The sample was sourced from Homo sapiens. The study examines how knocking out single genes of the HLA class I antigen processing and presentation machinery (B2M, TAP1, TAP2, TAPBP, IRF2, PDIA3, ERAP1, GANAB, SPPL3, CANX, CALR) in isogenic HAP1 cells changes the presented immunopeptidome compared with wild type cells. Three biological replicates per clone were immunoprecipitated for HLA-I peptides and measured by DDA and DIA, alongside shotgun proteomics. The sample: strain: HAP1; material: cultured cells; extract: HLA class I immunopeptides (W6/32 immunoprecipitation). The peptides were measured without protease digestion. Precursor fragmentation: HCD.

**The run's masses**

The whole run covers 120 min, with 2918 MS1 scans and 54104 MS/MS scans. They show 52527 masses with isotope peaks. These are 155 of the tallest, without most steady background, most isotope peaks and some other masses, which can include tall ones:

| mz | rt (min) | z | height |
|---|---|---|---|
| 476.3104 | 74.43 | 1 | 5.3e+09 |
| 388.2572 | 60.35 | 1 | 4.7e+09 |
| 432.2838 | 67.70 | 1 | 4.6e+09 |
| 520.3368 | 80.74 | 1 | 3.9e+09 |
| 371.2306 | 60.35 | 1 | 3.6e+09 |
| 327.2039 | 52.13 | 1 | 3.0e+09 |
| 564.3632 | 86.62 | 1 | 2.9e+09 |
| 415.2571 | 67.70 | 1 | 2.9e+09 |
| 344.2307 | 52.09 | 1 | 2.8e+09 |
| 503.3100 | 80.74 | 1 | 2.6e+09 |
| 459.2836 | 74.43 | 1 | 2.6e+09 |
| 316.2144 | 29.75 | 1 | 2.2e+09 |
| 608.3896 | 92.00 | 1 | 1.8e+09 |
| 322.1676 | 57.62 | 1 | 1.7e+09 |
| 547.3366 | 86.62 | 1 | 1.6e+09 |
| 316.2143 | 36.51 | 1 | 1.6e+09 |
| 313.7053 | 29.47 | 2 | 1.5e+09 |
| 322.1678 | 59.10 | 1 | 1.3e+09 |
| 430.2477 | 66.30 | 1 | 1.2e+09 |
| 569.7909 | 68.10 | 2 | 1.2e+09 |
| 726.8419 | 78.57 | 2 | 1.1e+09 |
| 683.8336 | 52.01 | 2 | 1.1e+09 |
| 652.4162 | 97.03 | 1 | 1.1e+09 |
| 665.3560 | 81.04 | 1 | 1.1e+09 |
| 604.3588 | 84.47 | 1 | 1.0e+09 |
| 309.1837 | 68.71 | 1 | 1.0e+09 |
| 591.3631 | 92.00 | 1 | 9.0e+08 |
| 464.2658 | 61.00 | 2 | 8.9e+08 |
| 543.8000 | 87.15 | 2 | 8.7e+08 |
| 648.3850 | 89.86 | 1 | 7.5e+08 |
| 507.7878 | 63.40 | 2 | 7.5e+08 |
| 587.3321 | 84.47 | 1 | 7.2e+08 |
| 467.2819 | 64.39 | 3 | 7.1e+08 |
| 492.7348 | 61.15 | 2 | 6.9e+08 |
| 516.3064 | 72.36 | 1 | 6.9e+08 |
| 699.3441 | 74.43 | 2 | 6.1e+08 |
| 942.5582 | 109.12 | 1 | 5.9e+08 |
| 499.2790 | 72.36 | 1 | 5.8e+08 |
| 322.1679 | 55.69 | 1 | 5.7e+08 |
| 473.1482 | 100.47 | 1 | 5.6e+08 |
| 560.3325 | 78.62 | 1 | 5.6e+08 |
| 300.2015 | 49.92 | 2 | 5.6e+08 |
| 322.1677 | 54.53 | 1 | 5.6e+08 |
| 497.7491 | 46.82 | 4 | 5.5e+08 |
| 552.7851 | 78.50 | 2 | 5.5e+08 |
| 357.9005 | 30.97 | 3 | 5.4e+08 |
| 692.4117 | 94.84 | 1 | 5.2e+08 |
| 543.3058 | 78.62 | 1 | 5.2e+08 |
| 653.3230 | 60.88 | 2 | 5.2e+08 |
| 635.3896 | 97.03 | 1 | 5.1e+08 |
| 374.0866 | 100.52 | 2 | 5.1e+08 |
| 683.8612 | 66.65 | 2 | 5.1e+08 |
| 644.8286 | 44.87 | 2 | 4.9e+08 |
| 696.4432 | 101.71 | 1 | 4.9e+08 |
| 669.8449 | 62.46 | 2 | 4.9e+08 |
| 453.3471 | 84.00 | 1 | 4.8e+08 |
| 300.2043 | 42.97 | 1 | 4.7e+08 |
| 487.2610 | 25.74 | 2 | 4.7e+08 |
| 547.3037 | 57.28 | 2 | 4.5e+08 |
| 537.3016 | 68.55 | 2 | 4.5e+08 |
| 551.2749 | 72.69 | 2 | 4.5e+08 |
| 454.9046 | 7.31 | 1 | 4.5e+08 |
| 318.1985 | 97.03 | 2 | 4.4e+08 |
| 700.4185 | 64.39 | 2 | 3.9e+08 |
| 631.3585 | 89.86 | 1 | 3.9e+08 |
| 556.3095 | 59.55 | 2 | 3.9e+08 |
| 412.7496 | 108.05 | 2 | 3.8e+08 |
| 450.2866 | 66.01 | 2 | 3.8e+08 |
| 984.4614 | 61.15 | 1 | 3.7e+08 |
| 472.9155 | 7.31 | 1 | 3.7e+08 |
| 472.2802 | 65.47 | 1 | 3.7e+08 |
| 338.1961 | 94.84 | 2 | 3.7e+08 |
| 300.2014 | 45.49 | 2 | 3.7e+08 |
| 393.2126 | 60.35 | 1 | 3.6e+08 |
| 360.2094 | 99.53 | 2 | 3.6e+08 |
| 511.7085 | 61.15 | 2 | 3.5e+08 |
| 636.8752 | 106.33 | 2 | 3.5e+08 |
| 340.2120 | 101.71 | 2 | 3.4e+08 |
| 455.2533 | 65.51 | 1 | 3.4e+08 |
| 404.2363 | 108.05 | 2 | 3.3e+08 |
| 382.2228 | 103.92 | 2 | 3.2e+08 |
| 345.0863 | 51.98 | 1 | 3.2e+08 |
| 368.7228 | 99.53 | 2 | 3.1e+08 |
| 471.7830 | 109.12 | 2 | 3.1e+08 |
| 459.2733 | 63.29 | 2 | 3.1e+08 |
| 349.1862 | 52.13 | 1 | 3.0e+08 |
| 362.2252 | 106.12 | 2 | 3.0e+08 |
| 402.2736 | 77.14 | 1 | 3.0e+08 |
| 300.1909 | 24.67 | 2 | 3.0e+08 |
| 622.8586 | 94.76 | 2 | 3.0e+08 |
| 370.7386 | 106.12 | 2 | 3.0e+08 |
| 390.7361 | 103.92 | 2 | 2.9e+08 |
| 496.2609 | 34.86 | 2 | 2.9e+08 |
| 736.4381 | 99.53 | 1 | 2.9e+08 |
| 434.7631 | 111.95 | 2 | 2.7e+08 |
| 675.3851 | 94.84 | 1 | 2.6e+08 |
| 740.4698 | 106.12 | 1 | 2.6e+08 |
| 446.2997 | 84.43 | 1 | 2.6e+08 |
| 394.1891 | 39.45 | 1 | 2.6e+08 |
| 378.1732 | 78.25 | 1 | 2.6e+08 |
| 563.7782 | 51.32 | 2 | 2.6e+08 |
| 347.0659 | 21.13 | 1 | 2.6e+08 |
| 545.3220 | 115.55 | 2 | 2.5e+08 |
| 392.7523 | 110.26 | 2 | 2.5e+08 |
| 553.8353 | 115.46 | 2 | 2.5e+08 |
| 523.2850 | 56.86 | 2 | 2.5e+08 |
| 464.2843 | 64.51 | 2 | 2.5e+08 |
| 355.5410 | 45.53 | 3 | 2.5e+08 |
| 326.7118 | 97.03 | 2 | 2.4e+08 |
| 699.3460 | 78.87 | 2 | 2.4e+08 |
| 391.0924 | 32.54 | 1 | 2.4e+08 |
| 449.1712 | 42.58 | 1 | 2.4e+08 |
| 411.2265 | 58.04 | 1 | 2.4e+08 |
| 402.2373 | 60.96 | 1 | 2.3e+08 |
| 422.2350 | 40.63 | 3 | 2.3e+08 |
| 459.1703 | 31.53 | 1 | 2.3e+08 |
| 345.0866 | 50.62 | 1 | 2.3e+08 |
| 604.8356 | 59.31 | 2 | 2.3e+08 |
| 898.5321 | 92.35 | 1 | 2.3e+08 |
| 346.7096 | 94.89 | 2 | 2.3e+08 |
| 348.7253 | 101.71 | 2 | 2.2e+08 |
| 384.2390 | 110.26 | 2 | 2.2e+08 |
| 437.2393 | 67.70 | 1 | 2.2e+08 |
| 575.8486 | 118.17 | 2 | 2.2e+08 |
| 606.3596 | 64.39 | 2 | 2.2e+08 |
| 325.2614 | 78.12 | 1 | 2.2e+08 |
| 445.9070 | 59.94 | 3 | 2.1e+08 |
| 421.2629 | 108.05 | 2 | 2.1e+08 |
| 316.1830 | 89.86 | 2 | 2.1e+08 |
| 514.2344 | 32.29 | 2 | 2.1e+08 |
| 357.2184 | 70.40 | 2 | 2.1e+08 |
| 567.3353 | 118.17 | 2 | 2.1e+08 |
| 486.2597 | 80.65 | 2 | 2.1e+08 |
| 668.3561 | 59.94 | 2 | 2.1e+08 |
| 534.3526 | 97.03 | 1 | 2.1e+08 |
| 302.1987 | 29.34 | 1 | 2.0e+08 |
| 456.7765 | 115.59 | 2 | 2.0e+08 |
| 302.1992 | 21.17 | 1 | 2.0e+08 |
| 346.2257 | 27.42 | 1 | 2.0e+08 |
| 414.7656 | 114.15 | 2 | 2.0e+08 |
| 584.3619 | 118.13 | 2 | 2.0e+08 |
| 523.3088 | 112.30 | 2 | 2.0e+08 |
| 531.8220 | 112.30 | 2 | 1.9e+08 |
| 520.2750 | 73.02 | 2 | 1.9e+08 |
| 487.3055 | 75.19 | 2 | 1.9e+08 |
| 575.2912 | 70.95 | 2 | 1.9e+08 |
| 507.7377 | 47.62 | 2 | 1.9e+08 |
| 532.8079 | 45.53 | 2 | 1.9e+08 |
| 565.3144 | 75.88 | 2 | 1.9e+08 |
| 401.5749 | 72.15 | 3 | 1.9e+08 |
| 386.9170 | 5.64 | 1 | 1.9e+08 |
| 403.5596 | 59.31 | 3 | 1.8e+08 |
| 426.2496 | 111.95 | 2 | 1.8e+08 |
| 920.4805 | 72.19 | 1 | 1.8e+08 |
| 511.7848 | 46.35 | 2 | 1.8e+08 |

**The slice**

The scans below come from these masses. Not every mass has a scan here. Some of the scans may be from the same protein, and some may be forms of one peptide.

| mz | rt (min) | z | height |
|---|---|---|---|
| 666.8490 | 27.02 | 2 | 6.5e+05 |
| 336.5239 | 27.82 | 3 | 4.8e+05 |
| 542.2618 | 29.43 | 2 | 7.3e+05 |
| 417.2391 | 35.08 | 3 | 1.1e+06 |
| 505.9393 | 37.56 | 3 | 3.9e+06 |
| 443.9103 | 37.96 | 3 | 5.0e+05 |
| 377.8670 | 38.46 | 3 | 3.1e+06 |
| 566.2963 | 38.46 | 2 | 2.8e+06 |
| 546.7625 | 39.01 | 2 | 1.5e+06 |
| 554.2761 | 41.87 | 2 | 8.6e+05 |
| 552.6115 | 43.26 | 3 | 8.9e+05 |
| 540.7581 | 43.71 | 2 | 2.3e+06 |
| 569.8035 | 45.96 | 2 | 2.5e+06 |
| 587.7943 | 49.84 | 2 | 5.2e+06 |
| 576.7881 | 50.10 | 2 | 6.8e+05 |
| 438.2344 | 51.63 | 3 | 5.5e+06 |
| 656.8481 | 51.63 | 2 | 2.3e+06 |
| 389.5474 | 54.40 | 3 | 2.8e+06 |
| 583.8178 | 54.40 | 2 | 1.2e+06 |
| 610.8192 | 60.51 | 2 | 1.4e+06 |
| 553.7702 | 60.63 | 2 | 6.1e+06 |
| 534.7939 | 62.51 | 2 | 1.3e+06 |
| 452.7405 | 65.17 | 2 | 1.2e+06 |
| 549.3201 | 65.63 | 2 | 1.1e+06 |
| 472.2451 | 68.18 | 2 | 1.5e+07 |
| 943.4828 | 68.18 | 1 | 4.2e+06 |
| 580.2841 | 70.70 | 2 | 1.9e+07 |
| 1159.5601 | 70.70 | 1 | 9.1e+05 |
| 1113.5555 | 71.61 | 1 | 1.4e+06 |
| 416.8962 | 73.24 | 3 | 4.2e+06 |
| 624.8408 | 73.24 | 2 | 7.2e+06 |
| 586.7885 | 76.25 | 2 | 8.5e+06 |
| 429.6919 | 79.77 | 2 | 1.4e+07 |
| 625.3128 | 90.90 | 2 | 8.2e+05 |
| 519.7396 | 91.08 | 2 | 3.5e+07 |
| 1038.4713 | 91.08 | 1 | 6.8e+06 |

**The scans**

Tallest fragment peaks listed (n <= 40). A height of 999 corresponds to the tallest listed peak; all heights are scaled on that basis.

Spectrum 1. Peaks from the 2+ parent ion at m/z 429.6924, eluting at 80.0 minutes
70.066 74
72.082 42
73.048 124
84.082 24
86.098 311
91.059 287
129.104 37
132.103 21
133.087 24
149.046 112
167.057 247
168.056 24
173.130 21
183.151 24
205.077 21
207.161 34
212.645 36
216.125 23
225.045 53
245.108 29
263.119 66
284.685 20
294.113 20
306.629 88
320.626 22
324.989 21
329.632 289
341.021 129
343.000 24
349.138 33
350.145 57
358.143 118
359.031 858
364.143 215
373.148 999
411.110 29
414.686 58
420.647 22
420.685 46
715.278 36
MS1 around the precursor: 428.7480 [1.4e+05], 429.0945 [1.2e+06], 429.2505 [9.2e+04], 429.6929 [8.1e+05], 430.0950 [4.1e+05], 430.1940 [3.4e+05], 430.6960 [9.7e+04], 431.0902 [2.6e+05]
Annotation: none
Top hit: unknown

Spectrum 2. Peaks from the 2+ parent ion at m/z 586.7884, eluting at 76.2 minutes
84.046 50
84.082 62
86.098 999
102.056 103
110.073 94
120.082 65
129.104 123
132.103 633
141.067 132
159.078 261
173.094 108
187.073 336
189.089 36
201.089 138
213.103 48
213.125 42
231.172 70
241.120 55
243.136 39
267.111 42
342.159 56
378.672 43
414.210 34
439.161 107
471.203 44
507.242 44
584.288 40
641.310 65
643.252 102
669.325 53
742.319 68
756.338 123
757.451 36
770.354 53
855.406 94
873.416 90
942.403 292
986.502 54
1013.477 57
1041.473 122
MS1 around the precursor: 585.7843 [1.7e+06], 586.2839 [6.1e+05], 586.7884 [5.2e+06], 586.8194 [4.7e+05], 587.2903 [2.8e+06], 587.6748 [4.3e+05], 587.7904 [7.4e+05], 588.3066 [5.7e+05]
Annotation: y1 +I (132.103) | y2 +V (231.172) | y6 (669.325) | y8 +GF (873.416) | y9 +L (986.502) | b2 +GE (187.073) | b6 (641.310) | b7 +E (770.354) | b9 +GD (942.403) | b10 +V (1041.473) | y8-H2O (855.406) | a2 (159.078) | a10 (1013.477) | int. EL (243.136) | int. HE (267.111) | int. GFH (342.159) | int. HEGD (439.161) | int. GFHE (471.203) | immonium E-H2O (84.046) | immonium L/I (86.098) | immonium E (102.056) | immonium H (110.073) | immonium F (120.082)
Top hit: GELGFHEGDVI
Confidence in the match: very strong

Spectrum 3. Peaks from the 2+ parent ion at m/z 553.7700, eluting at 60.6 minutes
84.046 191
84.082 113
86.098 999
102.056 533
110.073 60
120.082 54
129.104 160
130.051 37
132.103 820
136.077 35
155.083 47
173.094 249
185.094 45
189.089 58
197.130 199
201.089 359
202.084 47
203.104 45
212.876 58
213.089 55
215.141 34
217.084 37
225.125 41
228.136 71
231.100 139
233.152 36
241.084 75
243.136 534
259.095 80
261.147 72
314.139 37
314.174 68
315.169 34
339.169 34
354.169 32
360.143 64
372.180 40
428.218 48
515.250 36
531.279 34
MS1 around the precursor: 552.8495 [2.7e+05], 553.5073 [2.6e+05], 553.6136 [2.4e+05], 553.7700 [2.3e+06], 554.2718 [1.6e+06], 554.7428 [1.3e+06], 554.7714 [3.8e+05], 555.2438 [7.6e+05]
Annotation: y1 +L (132.103) | y2 +E (261.147) | b2 +AE (201.089) | b3 +L (314.174) | b4 +N (428.218) | b5 +S (515.250) | y2-H2O (243.136) | y3-H2O (372.180) | a2 (173.094) | int. TT-H2O (185.094) | int. ST (189.089) | int. NS (202.084) | int. TT (203.104) | int. TE-H2O (213.089) | int. LN (228.136) | int. TE (231.100) | int. EE-H2O (241.084) | int. EE (259.095) | int. LNS (315.169) | int. TEE (360.143) | immonium E-H2O (84.046) | immonium L/I (86.098) | immonium E (102.056)
Top hit: AELNSTTEEL
Confidence in the match: very strong

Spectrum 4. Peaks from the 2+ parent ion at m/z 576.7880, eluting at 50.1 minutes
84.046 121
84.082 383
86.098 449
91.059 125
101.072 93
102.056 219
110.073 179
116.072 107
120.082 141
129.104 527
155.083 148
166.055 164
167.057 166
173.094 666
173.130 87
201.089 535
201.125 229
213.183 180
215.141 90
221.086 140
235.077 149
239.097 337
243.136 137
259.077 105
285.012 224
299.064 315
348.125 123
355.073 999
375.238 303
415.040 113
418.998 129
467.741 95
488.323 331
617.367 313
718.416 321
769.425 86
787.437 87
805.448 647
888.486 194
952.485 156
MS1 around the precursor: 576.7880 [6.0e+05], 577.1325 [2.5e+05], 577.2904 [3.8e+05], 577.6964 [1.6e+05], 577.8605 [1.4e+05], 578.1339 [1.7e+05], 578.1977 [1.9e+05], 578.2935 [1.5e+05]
Annotation: y3 +SRL (375.238) | y4 +I (488.323) | y5 +E (617.367) | y6 +T (718.416) | y7 +S (805.448) | y8 +M[+15.9949] (952.485) | b2 +AE (201.089) | b3 +M[+15.9949] (348.125) | y7-H2O (787.437) | y8-CH4SO (888.486) | y8-H2O++ (467.741) | a2 (173.094) | int. IS-CO (173.130) | int. IS (201.125) | int. EI-CO (215.141) | int. M[+15.9949]S (235.077) | int. EI (243.136) | immonium E-H2O (84.046) | immonium L/I (86.098) | immonium E (102.056)
Top hit: AEM[+15.9949]STEISRL
Confidence in the match: very strong

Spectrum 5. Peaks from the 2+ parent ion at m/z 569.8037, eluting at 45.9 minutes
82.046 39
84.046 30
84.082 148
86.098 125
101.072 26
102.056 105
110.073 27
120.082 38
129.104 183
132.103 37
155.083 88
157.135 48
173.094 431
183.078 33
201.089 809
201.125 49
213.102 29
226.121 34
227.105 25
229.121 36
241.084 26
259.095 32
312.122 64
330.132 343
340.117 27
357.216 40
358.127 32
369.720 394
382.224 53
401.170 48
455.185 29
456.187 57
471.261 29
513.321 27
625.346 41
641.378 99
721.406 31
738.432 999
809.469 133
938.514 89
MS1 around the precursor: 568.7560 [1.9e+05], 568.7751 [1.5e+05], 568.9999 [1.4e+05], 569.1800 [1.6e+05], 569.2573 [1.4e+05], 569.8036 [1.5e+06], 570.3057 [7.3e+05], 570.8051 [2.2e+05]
Annotation: y1 +L (132.103) | y3 +PQ (357.216) | y4 +R (513.321) | y6 +GA (641.378) | y7 +P (738.432) | y7++ (369.720) | y8 +A (809.469) | y9 +E (938.514) | b2 +AE (201.089) | b3 +E (330.132) | b4 +A (401.170) | y7-NH3 (721.406) | b2-H2O (183.078) | b3-H2O (312.122) | a2 (173.094) | int. PG (155.083) | int. PQ (226.121) | int. EE-H2O (241.084) | int. EE (259.095) | int. RPQ (382.224) | immonium E-H2O (84.046) | immonium L/I (86.098) | immonium Q (101.072) | immonium E (102.056)
Top hit: AEEAPGARPQL
Confidence in the match: very strong

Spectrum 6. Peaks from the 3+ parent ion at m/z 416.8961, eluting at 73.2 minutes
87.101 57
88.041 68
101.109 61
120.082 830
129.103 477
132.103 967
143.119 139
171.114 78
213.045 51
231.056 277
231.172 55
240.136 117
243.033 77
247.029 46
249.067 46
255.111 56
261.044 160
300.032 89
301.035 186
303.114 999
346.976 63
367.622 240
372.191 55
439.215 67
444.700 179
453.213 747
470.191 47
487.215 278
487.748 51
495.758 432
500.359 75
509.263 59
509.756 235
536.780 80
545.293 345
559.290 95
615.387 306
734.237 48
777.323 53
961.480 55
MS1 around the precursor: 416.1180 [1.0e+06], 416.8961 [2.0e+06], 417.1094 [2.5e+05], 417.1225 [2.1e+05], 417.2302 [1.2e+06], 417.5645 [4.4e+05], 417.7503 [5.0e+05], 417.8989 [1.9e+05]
Annotation: y1 +L (132.103) | y2 +V (231.172) | y4 +RL (500.359) | y5 +D (615.387) | b3 +KEN (372.191) | b4 +D (487.215) | b7++ +FDR (453.213) | b8++ +L (509.756) | b9++ +V (559.290) | b2-H2O (240.136) | b4-NH3 (470.191) | b7-NH3++ (444.700) | a1 (101.109) | immonium D (88.041) | immonium F (120.082)
Top hit: KENDFDRLVL
Confidence in the match: very strong

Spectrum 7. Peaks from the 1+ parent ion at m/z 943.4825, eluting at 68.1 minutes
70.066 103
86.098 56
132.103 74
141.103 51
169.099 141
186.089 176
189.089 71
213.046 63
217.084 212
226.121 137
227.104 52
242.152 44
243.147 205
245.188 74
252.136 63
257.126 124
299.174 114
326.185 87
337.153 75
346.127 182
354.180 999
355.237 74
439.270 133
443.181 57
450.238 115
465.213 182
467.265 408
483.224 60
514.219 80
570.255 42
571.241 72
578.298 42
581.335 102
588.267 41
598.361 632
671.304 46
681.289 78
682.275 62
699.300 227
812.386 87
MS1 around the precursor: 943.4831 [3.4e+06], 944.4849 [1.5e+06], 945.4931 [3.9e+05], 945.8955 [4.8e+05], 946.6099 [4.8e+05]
Annotation: y1 +L (132.103) | y2 +I (245.188) | y6 (598.361) | b2 +SE (217.084) | b3 +E (346.127) | b4 +P (443.181) | b5 +A (514.219) | b6 +G (571.241) | b7 +Q (699.300) | b8 +I (812.386) | y3-H2O (355.237) | y6-NH3 (581.335) | b7-H2O (681.289) | b7-NH3 (682.275) | a2 (189.089) | a7 (671.304) | int. PAG (226.121) | int. AGQ (257.126) | int. GQI (299.174) | int. PAGQ (354.180) | int. PAGQI (467.265) | immonium P (70.066) | immonium L/I (86.098)
Top hit: SEEPAGQIL
Confidence in the match: very strong

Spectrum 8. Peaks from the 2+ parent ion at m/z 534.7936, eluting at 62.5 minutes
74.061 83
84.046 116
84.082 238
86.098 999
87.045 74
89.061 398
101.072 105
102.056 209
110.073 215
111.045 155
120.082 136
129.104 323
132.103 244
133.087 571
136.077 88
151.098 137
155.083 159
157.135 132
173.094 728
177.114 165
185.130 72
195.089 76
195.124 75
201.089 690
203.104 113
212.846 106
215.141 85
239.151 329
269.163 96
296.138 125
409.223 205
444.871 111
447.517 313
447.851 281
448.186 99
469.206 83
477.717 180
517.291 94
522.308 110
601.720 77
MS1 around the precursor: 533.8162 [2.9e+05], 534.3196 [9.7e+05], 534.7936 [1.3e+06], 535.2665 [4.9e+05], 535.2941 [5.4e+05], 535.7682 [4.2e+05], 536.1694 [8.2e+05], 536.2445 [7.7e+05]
Annotation: y1 +L (132.103) | b2 +AE (201.089) | b6-H2O++ (296.138) | a2 (173.094) | int. LTGH (409.223) | immonium T (74.061) | immonium E-H2O (84.046) | immonium L/I (86.098) | immonium Q (101.072) | immonium E (102.056) | immonium H (110.073)
Top hit: AELTGHISQL
Confidence in the match: weak

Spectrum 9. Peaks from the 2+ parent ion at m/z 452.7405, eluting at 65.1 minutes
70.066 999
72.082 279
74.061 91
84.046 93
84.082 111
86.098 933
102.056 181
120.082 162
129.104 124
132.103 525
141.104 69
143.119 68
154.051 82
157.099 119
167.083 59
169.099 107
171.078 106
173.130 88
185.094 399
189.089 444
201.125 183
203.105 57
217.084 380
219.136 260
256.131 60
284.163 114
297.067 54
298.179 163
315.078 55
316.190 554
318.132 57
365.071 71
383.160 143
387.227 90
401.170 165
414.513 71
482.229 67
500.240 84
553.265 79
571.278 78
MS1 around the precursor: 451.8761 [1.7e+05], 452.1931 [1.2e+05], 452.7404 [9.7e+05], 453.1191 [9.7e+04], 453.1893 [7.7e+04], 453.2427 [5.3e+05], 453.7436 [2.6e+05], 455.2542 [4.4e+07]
Annotation: y1 +L (132.103) | y2 +S (219.136) | y3 +P (316.190) | y4 +A (387.227) | b2 +SE (217.084) | b3 +T (318.132) | y2-H2O (201.125) | y3-H2O (298.179) | b4-H2O (401.170) | b5-H2O (500.240) | b6-H2O (571.278) | a2 (189.089) | int. AP-CO (141.104) | int. PS-CO (157.099) | int. PS-H2O (167.083) | int. AP (169.099) | int. PS (185.094) | int. TT (203.105) | int. APS (256.131) | immonium P (70.066) | immonium V (72.082) | immonium T (74.061) | immonium E-H2O (84.046) | immonium L/I (86.098) | immonium E (102.056)
Top hit: SETTVAPSL
Confidence in the match: strong

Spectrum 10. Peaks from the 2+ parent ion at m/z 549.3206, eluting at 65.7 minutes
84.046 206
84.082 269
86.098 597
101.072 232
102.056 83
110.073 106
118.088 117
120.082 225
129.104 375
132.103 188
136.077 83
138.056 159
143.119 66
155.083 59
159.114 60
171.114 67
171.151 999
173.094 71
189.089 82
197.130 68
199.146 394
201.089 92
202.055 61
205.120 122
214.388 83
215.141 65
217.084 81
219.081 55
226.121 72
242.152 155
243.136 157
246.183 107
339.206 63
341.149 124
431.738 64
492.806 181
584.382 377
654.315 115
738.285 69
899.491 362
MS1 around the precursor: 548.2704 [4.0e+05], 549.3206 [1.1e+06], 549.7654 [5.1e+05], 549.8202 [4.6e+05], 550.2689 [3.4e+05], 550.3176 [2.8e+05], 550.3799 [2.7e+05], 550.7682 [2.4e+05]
Annotation: y1 +V (118.088) | y2 +K (246.183) | y6 (584.382) | y9 +AED (899.491) | b2 +VV (199.146) | a2 (171.151) | int. VA-CO (143.119) | int. VA (171.114) | int. AE-CO (173.094) | int. AE (201.089) | int. PAG (226.121) | int. AGL (242.152) | int. PAGL (339.206) | int. DPAG (341.149) | immonium E-H2O (84.046) | immonium K-NH3 (84.082) | immonium L/I (86.098) | immonium E (102.056)
Top hit: VVAEDPAGLKV
Confidence in the match: strong

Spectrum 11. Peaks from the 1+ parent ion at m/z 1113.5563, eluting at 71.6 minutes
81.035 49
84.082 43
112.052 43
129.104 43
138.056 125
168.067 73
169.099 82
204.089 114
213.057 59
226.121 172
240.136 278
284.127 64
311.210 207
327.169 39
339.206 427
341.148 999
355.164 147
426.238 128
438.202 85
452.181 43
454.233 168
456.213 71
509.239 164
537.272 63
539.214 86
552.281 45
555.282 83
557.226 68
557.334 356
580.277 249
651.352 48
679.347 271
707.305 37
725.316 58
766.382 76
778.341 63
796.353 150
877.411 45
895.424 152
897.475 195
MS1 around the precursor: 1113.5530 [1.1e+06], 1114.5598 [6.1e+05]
Annotation: y6 (557.334) | y9 +PQD (897.475) | b5 (557.226) | b7 +PA (725.316) | b8 +A (796.353) | b9 +V (895.424) | b5-H2O (539.214) | b7-H2O (707.305) | b8-H2O (778.341) | b9-H2O (877.411) | int. PAA (240.136) | int. DPA (284.127) | int. PAAV (339.206) | int. PQD (341.148) | int. EPQ (355.164) | int. PAAVS (426.238) | int. PQDP (438.202) | int. PQDPA (509.239) | int. PQDPAA (580.277)
Top hit: SEPQDPAAVSL
Confidence in the match: very strong

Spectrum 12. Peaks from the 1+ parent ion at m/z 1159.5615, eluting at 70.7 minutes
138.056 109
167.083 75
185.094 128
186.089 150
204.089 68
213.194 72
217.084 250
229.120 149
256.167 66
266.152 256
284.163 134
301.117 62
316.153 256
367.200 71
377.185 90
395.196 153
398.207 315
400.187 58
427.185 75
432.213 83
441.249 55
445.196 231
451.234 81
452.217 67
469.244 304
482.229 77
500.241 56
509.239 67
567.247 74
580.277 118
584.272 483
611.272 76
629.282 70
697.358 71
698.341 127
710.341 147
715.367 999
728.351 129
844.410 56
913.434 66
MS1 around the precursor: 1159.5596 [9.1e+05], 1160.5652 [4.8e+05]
Annotation: y4 (432.213) | y7 +PSV (715.367) | y8 +E (844.410) | b2 +SE (217.084) | b3 +V (316.153) | b4 +E (445.196) | b6 +PS (629.282) | b7 +V (728.351) | b9 +NA (913.434) | y2-H2O (229.120) | y7-H2O (697.358) | y7-NH3 (698.341) | b6-H2O (611.272) | b7-H2O (710.341) | int. PS-H2O (167.083) | int. PS (185.094) | int. NA (186.089) | int. PSV-H2O (266.152) | int. PSV (284.163) | int. NAD (301.117) | int. PSVN (398.207) | int. VNAD (400.187) | int. PSVNA (469.244) | int. PSVNAD (584.272)
Top hit: SEVEPSVNADL
Confidence in the match: very strong

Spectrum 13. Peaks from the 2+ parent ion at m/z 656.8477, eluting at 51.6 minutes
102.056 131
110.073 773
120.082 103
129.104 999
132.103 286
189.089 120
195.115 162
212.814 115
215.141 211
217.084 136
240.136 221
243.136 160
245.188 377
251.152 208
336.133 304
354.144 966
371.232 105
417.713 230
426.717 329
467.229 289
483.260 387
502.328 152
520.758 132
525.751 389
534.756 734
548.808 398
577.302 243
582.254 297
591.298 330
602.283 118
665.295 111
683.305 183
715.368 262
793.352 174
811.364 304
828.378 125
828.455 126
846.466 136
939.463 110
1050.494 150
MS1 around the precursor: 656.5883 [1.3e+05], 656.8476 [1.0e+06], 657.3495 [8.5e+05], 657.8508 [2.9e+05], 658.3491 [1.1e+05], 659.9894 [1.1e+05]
Annotation: y1 +L (132.103) | y2 +L (245.188) | y4 +KE (502.328) | y7 +DTQ (846.466) | y9++ +HL (548.808) | b2 +SE (217.084) | b3 +H (354.144) | b4 +L (467.229) | b5 +D (582.254) | b6 +T (683.305) | b7 +Q (811.364) | b8 +K (939.463) | b9++ +E (534.756) | b10++ +L (591.298) | y7-H2O (828.455) | b3-H2O (336.133) | b6-H2O (665.295) | b7-H2O (793.352) | b9-H2O (1050.494) | b9-H2O++ (525.751) | a2 (189.089) | int. EL-CO (215.141) | int. EL (243.136) | int. HL (251.152) | int. KEL (371.232) | immonium E (102.056) | immonium H (110.073)
Top hit: SEHLDTQKELL
Confidence in the match: very strong

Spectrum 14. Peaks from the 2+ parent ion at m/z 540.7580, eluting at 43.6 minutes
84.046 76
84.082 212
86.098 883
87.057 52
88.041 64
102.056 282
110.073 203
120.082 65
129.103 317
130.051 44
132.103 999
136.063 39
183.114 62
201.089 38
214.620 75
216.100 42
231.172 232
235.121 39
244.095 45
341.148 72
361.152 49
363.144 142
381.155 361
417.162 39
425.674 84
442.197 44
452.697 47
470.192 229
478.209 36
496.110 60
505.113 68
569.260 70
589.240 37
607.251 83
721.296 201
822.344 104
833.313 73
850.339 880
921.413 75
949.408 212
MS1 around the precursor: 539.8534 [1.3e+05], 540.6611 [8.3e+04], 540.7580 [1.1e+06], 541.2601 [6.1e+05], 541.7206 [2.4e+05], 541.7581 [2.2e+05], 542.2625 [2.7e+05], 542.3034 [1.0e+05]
Annotation: y1 +L (132.103) | y2 +V (231.172) | b2 +NE (244.095) | b3 +H (381.155) | b4 +P (478.209) | b7 +GGE (721.296) | b7++ (361.152) | b8 +E (850.339) | b8++ (425.674) | b9 +V (949.408) | b3-H2O (363.144) | b8-NH3 (833.313) | b8-NH3++ (417.162) | a1 (87.057) | a2 (216.100) | a8 (822.344) | a9 (921.413) | int. HP (235.121) | int. PGGE (341.148) | int. PGGEE (470.192) | int. PGGEEV (569.260) | immonium E-H2O (84.046) | immonium L/I (86.098) | immonium E (102.056) | immonium H (110.073)
Top hit: NEHPGGEEVL
Confidence in the match: very strong

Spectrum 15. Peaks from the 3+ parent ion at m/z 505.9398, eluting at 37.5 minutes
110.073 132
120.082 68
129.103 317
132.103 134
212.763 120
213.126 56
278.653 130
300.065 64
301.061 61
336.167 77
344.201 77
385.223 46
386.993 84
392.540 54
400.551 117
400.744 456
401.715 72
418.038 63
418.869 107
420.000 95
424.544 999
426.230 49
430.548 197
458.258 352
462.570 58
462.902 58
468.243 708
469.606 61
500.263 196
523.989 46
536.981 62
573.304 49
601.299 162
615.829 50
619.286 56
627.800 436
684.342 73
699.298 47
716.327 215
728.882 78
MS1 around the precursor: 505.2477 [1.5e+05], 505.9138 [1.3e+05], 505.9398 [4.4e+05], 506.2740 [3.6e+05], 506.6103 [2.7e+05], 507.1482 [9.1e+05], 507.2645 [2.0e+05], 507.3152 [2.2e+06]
Annotation: y1 +L (132.103) | y6++ (400.744) | y7++ +D (458.258) | y10++ +VSE (615.829) | b3 +REV (385.223) | b5 +SE (601.299) | b6 +D (716.327) | b6-NH3 (699.298) | b10-NH3++ (627.800) | b11-NH3++ (684.342) | a5 (573.304) | precursor-NH3+++ (500.263)
Top hit: REVSEDRRQDLL
Confidence in the match: strong

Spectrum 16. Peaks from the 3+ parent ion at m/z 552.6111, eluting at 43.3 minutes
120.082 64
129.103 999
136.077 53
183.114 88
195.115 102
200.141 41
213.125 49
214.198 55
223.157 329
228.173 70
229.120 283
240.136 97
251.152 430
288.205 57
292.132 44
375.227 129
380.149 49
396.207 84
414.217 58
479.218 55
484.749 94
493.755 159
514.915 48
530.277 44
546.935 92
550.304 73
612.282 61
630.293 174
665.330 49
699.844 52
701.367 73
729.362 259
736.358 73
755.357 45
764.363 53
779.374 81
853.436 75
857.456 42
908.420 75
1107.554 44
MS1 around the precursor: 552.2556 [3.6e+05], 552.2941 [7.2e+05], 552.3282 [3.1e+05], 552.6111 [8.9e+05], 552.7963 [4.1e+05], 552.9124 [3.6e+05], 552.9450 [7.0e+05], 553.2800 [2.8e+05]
Annotation: y2 +RL (288.205) | y4 +FD (550.304) | y5 +D (665.330) | y6 +N (779.374) | y7 +E (908.420) | y9 +AK (1107.554) | y11++ +YQ (699.844) | y12++ +E (764.363) | y12-H2O++ (755.357) | b2-H2O (240.136) | precursor-NH3+++ (546.935) | immonium F (120.082) | immonium Y (136.077)
Top hit: KEYQAKENDFDRL
Confidence in the match: very strong
Likely also present: HLYSEVKEV [z=2] - b2 (251.152) | y3 (375.227) | b3 (414.217) | b5 (630.293) | b6 (729.362) | y7 (853.436) | b7 (857.456)

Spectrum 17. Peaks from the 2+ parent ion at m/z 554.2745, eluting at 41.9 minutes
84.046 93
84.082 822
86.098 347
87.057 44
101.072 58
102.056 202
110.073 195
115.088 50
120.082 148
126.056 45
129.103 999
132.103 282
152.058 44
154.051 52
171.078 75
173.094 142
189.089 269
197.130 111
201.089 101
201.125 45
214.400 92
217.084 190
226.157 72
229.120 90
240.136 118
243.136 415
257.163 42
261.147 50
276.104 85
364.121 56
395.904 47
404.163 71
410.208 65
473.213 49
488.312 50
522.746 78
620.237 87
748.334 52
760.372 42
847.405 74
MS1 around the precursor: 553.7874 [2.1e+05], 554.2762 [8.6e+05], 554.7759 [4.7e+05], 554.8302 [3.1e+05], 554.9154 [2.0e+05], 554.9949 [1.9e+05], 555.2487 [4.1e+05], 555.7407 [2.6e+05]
Annotation: y1 +L (132.103) | y2 +E (261.147) | y4 +KV (488.312) | b2 +SE (217.084) | b3 +M[+15.9949] (364.121) | b5 +QQ (620.237) | b6 +K (748.334) | b7 +V (847.405) | y2-H2O (243.136) | a2 (189.089) | int. M[+15.9949]QQ (404.163) | immonium E-H2O (84.046) | immonium K-NH3 (84.082) | immonium L/I (86.098) | immonium Q (101.072) | immonium E (102.056)
Top hit: SEM[+15.9949]QQKVEL
Confidence in the match: very strong

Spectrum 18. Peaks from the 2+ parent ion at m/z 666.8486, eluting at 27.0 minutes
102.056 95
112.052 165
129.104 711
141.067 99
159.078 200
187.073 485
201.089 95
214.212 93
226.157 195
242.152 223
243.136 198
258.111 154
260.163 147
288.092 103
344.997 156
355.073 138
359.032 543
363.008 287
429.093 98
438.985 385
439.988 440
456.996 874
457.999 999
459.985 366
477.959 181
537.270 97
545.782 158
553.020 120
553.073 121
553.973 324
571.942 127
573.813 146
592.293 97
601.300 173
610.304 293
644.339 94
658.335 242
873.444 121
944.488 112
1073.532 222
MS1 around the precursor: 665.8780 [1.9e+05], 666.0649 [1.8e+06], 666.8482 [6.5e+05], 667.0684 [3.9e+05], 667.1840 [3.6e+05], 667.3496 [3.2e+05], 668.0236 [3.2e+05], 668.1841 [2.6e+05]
Annotation: y2 +QL (260.163) | y10++ (573.813) | b2 +GE (187.073) | b3 +A (258.111) | b8 (873.444) | b9 +A (944.488) | b10 +E (1073.532) | b10++ (537.270) | b11++ +Q (601.300) | y2-H2O (242.152) | y2-NH3 (243.136) | b11-H2O++ (592.293) | a2 (159.078) | precursor-NH3++ (658.335) | immonium E (102.056)
Top hit: GEATTRKEAEQL
Confidence in the match: very strong

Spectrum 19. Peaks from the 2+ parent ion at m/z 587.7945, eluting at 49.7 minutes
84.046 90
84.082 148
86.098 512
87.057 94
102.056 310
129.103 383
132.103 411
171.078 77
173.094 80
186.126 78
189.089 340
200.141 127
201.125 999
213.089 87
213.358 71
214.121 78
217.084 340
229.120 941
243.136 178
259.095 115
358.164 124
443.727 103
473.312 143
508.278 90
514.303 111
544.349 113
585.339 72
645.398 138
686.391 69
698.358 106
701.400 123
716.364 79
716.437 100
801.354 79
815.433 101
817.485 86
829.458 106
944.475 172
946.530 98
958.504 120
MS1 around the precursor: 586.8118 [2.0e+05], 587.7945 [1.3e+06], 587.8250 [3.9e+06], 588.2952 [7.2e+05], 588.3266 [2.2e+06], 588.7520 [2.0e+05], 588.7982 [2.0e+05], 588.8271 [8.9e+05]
Annotation: y1 +L (132.103) | y6 (701.400) | y7 +Q (829.458) | y8 +E (958.504) | b2 +SE (217.084) | b7 (801.354) | y2-H2O (243.136) | a2 (189.089) | immonium E-H2O (84.046) | immonium L/I (86.098) | immonium N (87.057) | immonium E (102.056)
Top hit: SEEQGRNLEL
Confidence in the match: very strong
Likely also present: VEETATAKNVL [z=2] - b2 (229.120) | b3 (358.164) | y4 (473.312) | y5 (544.349) | y6 (645.398) | y7 (716.437) | y8 (817.485) | b9 (944.475) | y9 (946.530)

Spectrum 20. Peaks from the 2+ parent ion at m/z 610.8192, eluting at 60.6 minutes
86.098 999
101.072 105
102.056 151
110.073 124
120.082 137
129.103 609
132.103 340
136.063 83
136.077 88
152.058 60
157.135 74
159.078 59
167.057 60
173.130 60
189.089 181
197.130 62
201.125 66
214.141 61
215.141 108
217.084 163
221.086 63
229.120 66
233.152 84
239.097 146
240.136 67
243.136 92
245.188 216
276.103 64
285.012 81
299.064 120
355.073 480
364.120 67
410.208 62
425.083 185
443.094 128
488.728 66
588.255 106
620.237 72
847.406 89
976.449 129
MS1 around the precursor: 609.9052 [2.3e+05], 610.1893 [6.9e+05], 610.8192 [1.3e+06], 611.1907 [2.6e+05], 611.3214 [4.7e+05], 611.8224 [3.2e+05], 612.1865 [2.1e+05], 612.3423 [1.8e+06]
Against scan 17, the neutral mass is about 113.09 Da heavier. Recurring here: that scan's b2, b3, b5, b7 and y1.
Annotation: y1 +L (132.103) | y2 +L (245.188) | b2 +SE (217.084) | b3 +M[+15.9949] (364.120) | b5 +QQ (620.237) | b7 +KV (847.406) | b8 +E (976.449) | b8++ (488.728) | a2 (189.089) | immonium L/I (86.098) | immonium Q (101.072) | immonium E (102.056)
Top hit: SEM[+15.9949]QQKVELL
Confidence in the match: very strong

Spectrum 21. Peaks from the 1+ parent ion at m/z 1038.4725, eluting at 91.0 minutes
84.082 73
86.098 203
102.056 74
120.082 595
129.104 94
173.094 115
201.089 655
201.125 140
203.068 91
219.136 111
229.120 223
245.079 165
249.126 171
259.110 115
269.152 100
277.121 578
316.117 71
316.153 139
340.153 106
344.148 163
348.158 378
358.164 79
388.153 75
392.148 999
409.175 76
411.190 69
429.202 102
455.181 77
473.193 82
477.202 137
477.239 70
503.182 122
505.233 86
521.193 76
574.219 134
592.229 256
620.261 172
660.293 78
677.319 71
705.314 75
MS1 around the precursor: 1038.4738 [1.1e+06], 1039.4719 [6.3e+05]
Annotation: y2 +SL (219.136) | b2 +AE (201.089) | b3 +F (348.158) | b4 +E (477.202) | b5 +D (592.229) | b6 +L (705.314) | y2-H2O (201.125) | y3-H2O (316.153) | b5-H2O (574.219) | a2 (173.094) | a6 (677.319) | int. EDL-H2O (340.153) | int. DLD (344.148) | int. EDL (358.164) | int. FED (392.148) | int. EDLD (473.193) | int. FEDL (505.233) | int. EFED (521.193) | immonium L/I (86.098) | immonium E (102.056) | immonium F (120.082)
Top hit: AEFEDLDSL
Confidence in the match: very strong

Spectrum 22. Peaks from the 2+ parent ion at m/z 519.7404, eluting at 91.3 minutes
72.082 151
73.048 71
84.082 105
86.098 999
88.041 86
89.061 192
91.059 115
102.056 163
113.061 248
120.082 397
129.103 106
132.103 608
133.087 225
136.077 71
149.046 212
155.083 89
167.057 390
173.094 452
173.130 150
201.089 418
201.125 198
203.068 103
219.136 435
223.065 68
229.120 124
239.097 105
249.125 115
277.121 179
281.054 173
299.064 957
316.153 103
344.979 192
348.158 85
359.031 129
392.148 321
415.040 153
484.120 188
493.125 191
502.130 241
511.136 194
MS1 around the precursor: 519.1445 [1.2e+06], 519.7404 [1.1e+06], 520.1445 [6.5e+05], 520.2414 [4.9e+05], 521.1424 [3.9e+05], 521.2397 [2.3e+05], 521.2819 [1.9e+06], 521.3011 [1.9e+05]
Same neutral mass as scan 21, in a different charge state and at about the same time. Shared peaks include that scan's b2, b3 and y2.
Annotation: y1 +L (132.103) | y2 +S (219.136) | b2 +AE (201.089) | b3 +F (348.158) | y2-H2O (201.125) | y3-H2O (316.153) | a2 (173.094) | int. FED (392.148) | immonium L/I (86.098) | immonium D (88.041) | immonium E (102.056) | immonium F (120.082)
Top hit: AEFEDLDSL
Confidence in the match: very strong

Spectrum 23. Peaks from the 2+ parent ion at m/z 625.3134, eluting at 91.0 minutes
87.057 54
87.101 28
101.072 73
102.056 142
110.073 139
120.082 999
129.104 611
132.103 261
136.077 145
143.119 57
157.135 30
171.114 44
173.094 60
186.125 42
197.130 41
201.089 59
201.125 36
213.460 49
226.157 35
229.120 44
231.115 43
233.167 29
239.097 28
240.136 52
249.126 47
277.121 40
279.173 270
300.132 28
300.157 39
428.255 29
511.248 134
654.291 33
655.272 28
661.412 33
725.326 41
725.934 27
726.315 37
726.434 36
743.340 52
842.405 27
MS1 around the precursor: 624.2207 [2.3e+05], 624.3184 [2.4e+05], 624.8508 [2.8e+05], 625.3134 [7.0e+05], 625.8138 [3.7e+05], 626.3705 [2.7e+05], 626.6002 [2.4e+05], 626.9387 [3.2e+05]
Annotation: y1 +L (132.103) | y2 +F (279.173) | b2 +AE (201.089) | b8 (743.340) | b9 +V (842.405) | b7-H2O (654.291) | b7-NH3 (655.272) | b8-H2O (725.326) | b8-NH3 (726.315) | a2 (173.094) | int. AV-CO (143.119) | int. AV (171.114) | int. VE-CO (201.125) | int. VE (229.120) | int. EF-CO (249.126) | int. EF (277.121) | int. NGQ (300.132) | int. AVE (300.157) | immonium N (87.057) | immonium Q (101.072) | immonium E (102.056) | immonium F (120.082)
Top hit: AENGQTAAVEFL
Confidence in the match: strong

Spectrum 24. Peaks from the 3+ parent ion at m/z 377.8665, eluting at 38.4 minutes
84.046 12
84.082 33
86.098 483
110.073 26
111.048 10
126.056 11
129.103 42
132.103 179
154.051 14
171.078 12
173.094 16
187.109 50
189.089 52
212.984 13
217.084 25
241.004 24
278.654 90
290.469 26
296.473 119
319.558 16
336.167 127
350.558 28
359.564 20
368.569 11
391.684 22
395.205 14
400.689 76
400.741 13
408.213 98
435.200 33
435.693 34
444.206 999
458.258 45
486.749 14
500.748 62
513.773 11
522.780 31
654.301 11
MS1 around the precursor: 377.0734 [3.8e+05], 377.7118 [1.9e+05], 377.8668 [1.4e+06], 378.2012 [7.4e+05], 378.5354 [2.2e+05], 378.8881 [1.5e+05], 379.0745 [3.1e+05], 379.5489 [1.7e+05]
Against scan 15, the neutral mass is about 384.22 Da lighter. Shared peaks include scan 15's y1, y6++ and y7++. Shifted by that mass: scan 15's b5 to 217.084 (b2 here).
Annotation: y1 +L (132.103) | y6++ (400.741) | y7++ +D (458.258) | y8++ +E (522.780) | b2 +SE (217.084) | b7++ (444.206) | b8++ +L (500.748) | y8-H2O++ (513.773) | b7-H2O++ (435.200) | b7-NH3++ (435.693) | a2 (189.089) | immonium E-H2O (84.046) | immonium L/I (86.098)
Top hit: SEDRRQDLL
Confidence in the match: very strong

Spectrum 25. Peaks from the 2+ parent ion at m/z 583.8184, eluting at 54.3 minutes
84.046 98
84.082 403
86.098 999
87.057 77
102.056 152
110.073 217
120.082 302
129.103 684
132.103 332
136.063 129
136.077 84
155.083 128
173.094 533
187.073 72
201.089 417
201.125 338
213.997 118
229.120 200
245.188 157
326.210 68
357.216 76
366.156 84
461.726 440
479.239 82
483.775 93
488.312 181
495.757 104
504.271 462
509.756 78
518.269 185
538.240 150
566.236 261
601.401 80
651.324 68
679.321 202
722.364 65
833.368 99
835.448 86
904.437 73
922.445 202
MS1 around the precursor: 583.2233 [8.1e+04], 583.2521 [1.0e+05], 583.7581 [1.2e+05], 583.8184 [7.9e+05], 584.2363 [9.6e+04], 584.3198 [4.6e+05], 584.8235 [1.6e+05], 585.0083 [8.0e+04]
Annotation: y1 +L (132.103) | y2 +L (245.188) | y4 +KD (488.312) | y5 +I (601.401) | y8++ +NNH (483.775) | b2 +AE (201.089) | b5 +NNH (566.236) | b6 +I (679.321) | b8 +KD (922.445) | b8++ (461.726) | b9++ +L (518.269) | b8-H2O (904.437) | b9-NH3++ (509.756) | a2 (173.094) | a5 (538.240) | a6 (651.324) | int. DL-CO (201.125) | int. DL (229.120) | int. IKD (357.216) | int. NNH (366.156) | int. NNHI (479.239) | immonium E-H2O (84.046) | immonium K-NH3 (84.082) | immonium L/I (86.098) | immonium N (87.057) | immonium E (102.056) | immonium H (110.073)
Top hit: AENNHIKDLL
Confidence in the match: very strong

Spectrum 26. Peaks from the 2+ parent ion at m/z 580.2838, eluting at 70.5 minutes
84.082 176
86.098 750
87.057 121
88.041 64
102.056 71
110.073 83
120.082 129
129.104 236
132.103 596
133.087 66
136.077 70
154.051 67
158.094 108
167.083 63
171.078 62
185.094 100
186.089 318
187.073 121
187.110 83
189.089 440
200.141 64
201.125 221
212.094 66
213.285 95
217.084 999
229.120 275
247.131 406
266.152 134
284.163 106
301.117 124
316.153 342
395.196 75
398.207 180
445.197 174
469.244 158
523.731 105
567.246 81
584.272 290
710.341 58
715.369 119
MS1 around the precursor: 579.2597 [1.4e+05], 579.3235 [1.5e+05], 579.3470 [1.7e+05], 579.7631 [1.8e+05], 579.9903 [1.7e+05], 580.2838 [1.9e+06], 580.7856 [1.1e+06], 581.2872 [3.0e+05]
The same neutral mass as scan 12, at another charge and at about the same time. The peaks in common include scan 12's b2, b3, b4 and y7.
Annotation: y1 +L (132.103) | y2 +D (247.131) | y7 (715.369) | b2 +SE (217.084) | b3 +V (316.153) | b4 +E (445.197) | y2-H2O (229.120) | b7-H2O (710.341) | a2 (189.089) | int. NA-CO (158.094) | int. PS-H2O (167.083) | int. PS (185.094) | int. NA (186.089) | int. AD (187.073) | int. SV (187.110) | int. PSV-H2O (266.152) | int. PSV (284.163) | int. NAD (301.117) | int. PSVN (398.207) | int. PSVNA (469.244) | int. PSVNAD (584.272) | immonium L/I (86.098) | immonium N (87.057) | immonium D (88.041) | immonium E (102.056)
Top hit: SEVEPSVNADL
Confidence in the match: very strong

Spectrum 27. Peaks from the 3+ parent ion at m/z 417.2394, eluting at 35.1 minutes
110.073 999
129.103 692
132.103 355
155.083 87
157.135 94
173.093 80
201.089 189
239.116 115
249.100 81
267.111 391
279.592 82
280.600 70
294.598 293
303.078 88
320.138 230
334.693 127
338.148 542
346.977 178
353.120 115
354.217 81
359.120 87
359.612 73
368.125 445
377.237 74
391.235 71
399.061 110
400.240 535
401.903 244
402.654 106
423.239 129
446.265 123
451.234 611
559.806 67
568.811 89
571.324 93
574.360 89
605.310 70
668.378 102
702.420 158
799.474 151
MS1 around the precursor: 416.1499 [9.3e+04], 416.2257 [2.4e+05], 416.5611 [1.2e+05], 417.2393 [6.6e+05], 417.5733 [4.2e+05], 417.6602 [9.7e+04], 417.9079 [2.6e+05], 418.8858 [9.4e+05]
Annotation: y1 +L (132.103) | y4 +KDA (446.265) | y5 +K (574.360) | y7 +GA (702.420) | y8 +P (799.474) | y8++ (400.240) | b2 +HE (267.111) | b3 +A (338.148) | b4 +L (451.234) | b6 +PG (605.310) | b11++ (559.806) | y8-H2O++ (391.235) | b2-H2O (249.100) | b3-H2O (320.138) | a2 (239.116) | a4 (423.239) | int. PG (155.083) | int. EA-CO (173.093) | int. EA (201.089) | int. PGAK (354.217) | immonium H (110.073)
Top hit: HEALPGAKKDAL
Confidence in the match: very strong

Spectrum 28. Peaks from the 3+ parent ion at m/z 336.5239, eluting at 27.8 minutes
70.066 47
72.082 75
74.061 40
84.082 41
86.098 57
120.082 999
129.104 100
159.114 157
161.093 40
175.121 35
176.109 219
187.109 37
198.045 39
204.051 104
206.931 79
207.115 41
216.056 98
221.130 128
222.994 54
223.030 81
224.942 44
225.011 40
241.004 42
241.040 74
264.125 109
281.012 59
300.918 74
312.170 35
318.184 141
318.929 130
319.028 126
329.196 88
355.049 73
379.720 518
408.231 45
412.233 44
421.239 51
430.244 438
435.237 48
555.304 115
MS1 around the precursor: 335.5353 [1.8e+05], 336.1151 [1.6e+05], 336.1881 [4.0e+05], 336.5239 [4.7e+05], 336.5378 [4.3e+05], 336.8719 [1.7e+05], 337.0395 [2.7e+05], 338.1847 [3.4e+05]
Annotation: none
Top hit: unassigned

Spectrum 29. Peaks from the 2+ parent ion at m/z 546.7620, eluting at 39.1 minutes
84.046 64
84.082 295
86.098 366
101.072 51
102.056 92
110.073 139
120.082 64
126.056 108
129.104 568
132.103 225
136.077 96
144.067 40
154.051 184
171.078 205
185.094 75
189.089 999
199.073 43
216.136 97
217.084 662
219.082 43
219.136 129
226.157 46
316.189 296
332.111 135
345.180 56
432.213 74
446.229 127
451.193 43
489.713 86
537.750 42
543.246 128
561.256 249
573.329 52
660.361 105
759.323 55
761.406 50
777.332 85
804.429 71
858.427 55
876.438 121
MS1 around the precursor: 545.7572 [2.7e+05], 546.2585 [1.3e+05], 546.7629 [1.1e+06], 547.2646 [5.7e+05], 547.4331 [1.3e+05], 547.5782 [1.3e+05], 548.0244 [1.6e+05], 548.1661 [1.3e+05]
Annotation: y1 +L (132.103) | y2 +S (219.136) | y3 +P (316.189) | y5 +KE (573.329) | y6 +S (660.361) | y7 +T (761.406) | y8 +D (876.438) | b2 +SE (217.084) | b3 +D (332.111) | b7 (777.332) | y8-H2O (858.427) | b2-H2O (199.073) | b7-H2O (759.323) | a2 (189.089) | int. PS (185.094) | int. SK (216.136) | int. SKE (345.180) | int. DTSK (432.213) | int. TSKE (446.229) | immonium E-H2O (84.046) | immonium K-NH3 (84.082) | immonium L/I (86.098) | immonium E (102.056)
Top hit: SEDTSKEPSL
Confidence in the match: very strong

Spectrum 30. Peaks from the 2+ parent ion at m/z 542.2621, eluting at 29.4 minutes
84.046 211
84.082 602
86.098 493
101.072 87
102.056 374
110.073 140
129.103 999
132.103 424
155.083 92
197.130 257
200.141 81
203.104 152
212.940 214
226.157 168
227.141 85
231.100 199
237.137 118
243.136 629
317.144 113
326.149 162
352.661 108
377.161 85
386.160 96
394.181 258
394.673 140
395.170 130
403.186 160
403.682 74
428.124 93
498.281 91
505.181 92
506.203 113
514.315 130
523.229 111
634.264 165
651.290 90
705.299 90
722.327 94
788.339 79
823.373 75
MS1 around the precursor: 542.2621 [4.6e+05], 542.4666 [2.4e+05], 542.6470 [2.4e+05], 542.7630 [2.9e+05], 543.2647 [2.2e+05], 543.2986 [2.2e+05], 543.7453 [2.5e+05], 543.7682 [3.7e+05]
Annotation: y1 +L (132.103) | b3 +QEH (395.170) | b4 +Q (523.229) | b5 +Q (651.290) | b5++ (326.149) | b6 +A (722.327) | b7 +T (823.373) | y2-H2O (243.136) | b3-H2O (377.161) | b4-NH3 (506.203) | b5-NH3 (634.264) | b5-H2O++ (317.144) | b6-NH3 (705.299) | b6-H2O++ (352.661) | b7-H2O++ (403.186) | b7-NH3++ (403.682) | a1 (101.072) | int. TE-CO (203.104) | int. TE (231.100) | int. HQQ (394.181) | immonium E-H2O (84.046) | immonium L/I (86.098) | immonium E (102.056) | immonium H (110.073)
Top hit: QEHQQATEL
Confidence in the match: very strong

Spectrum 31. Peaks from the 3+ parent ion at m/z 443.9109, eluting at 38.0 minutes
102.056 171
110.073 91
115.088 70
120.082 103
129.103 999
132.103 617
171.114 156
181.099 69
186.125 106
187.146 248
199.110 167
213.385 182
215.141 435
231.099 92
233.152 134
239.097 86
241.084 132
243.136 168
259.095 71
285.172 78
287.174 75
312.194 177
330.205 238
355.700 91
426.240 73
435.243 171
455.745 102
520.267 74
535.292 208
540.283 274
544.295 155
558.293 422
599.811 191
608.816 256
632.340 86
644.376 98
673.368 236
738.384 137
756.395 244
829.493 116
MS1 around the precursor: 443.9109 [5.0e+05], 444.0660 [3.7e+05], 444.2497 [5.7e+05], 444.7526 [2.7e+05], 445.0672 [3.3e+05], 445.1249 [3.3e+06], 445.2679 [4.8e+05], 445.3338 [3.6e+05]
Annotation: y1 +L (132.103) | y5 (644.376) | y7 +GK (829.493) | y9++ +EE (544.295) | y10++ +E (608.816) | b2 +LE (243.136) | b10++ (599.811) | y9-H2O++ (535.292) | a2 (215.141) | immonium E (102.056)
Top hit: LEEEGKQREVL
Confidence in the match: very strong

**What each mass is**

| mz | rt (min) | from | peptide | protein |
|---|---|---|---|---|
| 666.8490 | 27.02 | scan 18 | GEATTRKEAEQL | DEPTOR |
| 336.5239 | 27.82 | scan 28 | unknown | - |
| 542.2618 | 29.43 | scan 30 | QEHQQATEL | AKAP9 |
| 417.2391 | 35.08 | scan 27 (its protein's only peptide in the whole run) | HEALPGAKKDAL | NAT8L (rests on one peptide) |
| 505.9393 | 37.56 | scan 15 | REVSEDRRQDLL | EPPK1 |
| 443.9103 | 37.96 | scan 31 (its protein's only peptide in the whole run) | LEEEGKQREVL | CGN (rests on one peptide) |
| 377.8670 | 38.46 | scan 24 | SEDRRQDLL | EPPK1 |
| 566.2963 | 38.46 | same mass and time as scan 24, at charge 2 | SEDRRQDLL | EPPK1 |
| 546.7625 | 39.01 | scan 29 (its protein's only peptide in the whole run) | SEDTSKEPSL | TTLL4 (rests on one peptide) |
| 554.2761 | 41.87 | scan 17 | SEM[+15.9949]QQKVEL | NIN |
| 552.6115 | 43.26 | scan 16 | KEYQAKENDFDRL | COPE |
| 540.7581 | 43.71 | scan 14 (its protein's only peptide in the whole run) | NEHPGGEEVL | CYB5B (rests on one peptide) |
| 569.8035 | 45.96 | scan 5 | AEEAPGARPQL | EPPK1 |
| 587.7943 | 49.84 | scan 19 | SEEQGRNLEL | AKAP9 |
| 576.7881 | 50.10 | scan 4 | AEM[+15.9949]STEISRL | NIN |
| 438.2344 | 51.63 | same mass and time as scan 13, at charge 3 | SEHLDTQKELL | KIF20A |
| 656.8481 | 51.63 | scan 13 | SEHLDTQKELL | KIF20A |
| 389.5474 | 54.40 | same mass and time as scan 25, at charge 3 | AENNHIKDLL | PHKA2 |
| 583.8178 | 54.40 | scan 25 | AENNHIKDLL | PHKA2 |
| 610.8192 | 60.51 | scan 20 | SEM[+15.9949]QQKVELL | NIN |
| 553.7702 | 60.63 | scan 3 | AELNSTTEEL | KIF20A |
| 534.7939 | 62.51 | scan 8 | AELTGHISQL (uncertain) | AKAP9, if the peptide is right |
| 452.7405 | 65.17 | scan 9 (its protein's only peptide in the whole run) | SETTVAPSL | RTTN (rests on one peptide) |
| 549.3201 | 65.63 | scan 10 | VVAEDPAGLKV | TTF2 |
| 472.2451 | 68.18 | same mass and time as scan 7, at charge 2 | SEEPAGQIL | SRRM2 |
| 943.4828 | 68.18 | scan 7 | SEEPAGQIL | SRRM2 |
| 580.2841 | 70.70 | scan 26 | SEVEPSVNADL | SCAF11 |
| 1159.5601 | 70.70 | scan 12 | SEVEPSVNADL | SCAF11 |
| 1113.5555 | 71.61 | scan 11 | SEPQDPAAVSL | MZT2B (or a close relative) |
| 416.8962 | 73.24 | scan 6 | KENDFDRLVL | COPE |
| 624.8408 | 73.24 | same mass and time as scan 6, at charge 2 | KENDFDRLVL | COPE |
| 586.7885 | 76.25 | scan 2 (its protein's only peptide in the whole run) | GELGFHEGDVI | SH3GL1 (rests on one peptide) |
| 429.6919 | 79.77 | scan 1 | unknown | - |
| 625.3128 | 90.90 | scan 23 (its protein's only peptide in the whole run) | AENGQTAAVEFL | ANKRD52 (rests on one peptide) |
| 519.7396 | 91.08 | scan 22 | AEFEDLDSL | EIF4B |
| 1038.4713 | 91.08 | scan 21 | AEFEDLDSL | EIF4B |

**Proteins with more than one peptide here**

- Scans 3 and 13: 2 peptides of Kinesin-like protein KIF20A (KIF20A, O95235). These scans cover residues 608-618 and 701-710 of its 890 residues.
- Scans 4, 17 and 20: 3 peptides of Ninein (NIN, Q8N4C6). These scans cover residues 1006-1015 and 1503-1512 of its 2090 residues.
- Scans 5, 15 and 24: 3 peptides of Epiplakin (EPPK1, P58107). These scans cover residues 2461-2472 and 2578-2588 of its 5088 residues.
- Scans 6 and 16: 2 peptides of Coatomer subunit epsilon (COPE, O14579). These scans cover residues 288-302 of its 308 residues.
- Scans 19 and 30: 2 peptides of A-kinase anchor protein 9 (AKAP9, Q99996). These scans cover residues 1599-1607 and 3289-3298 of its 3907 residues. Scan 8 may belong here too.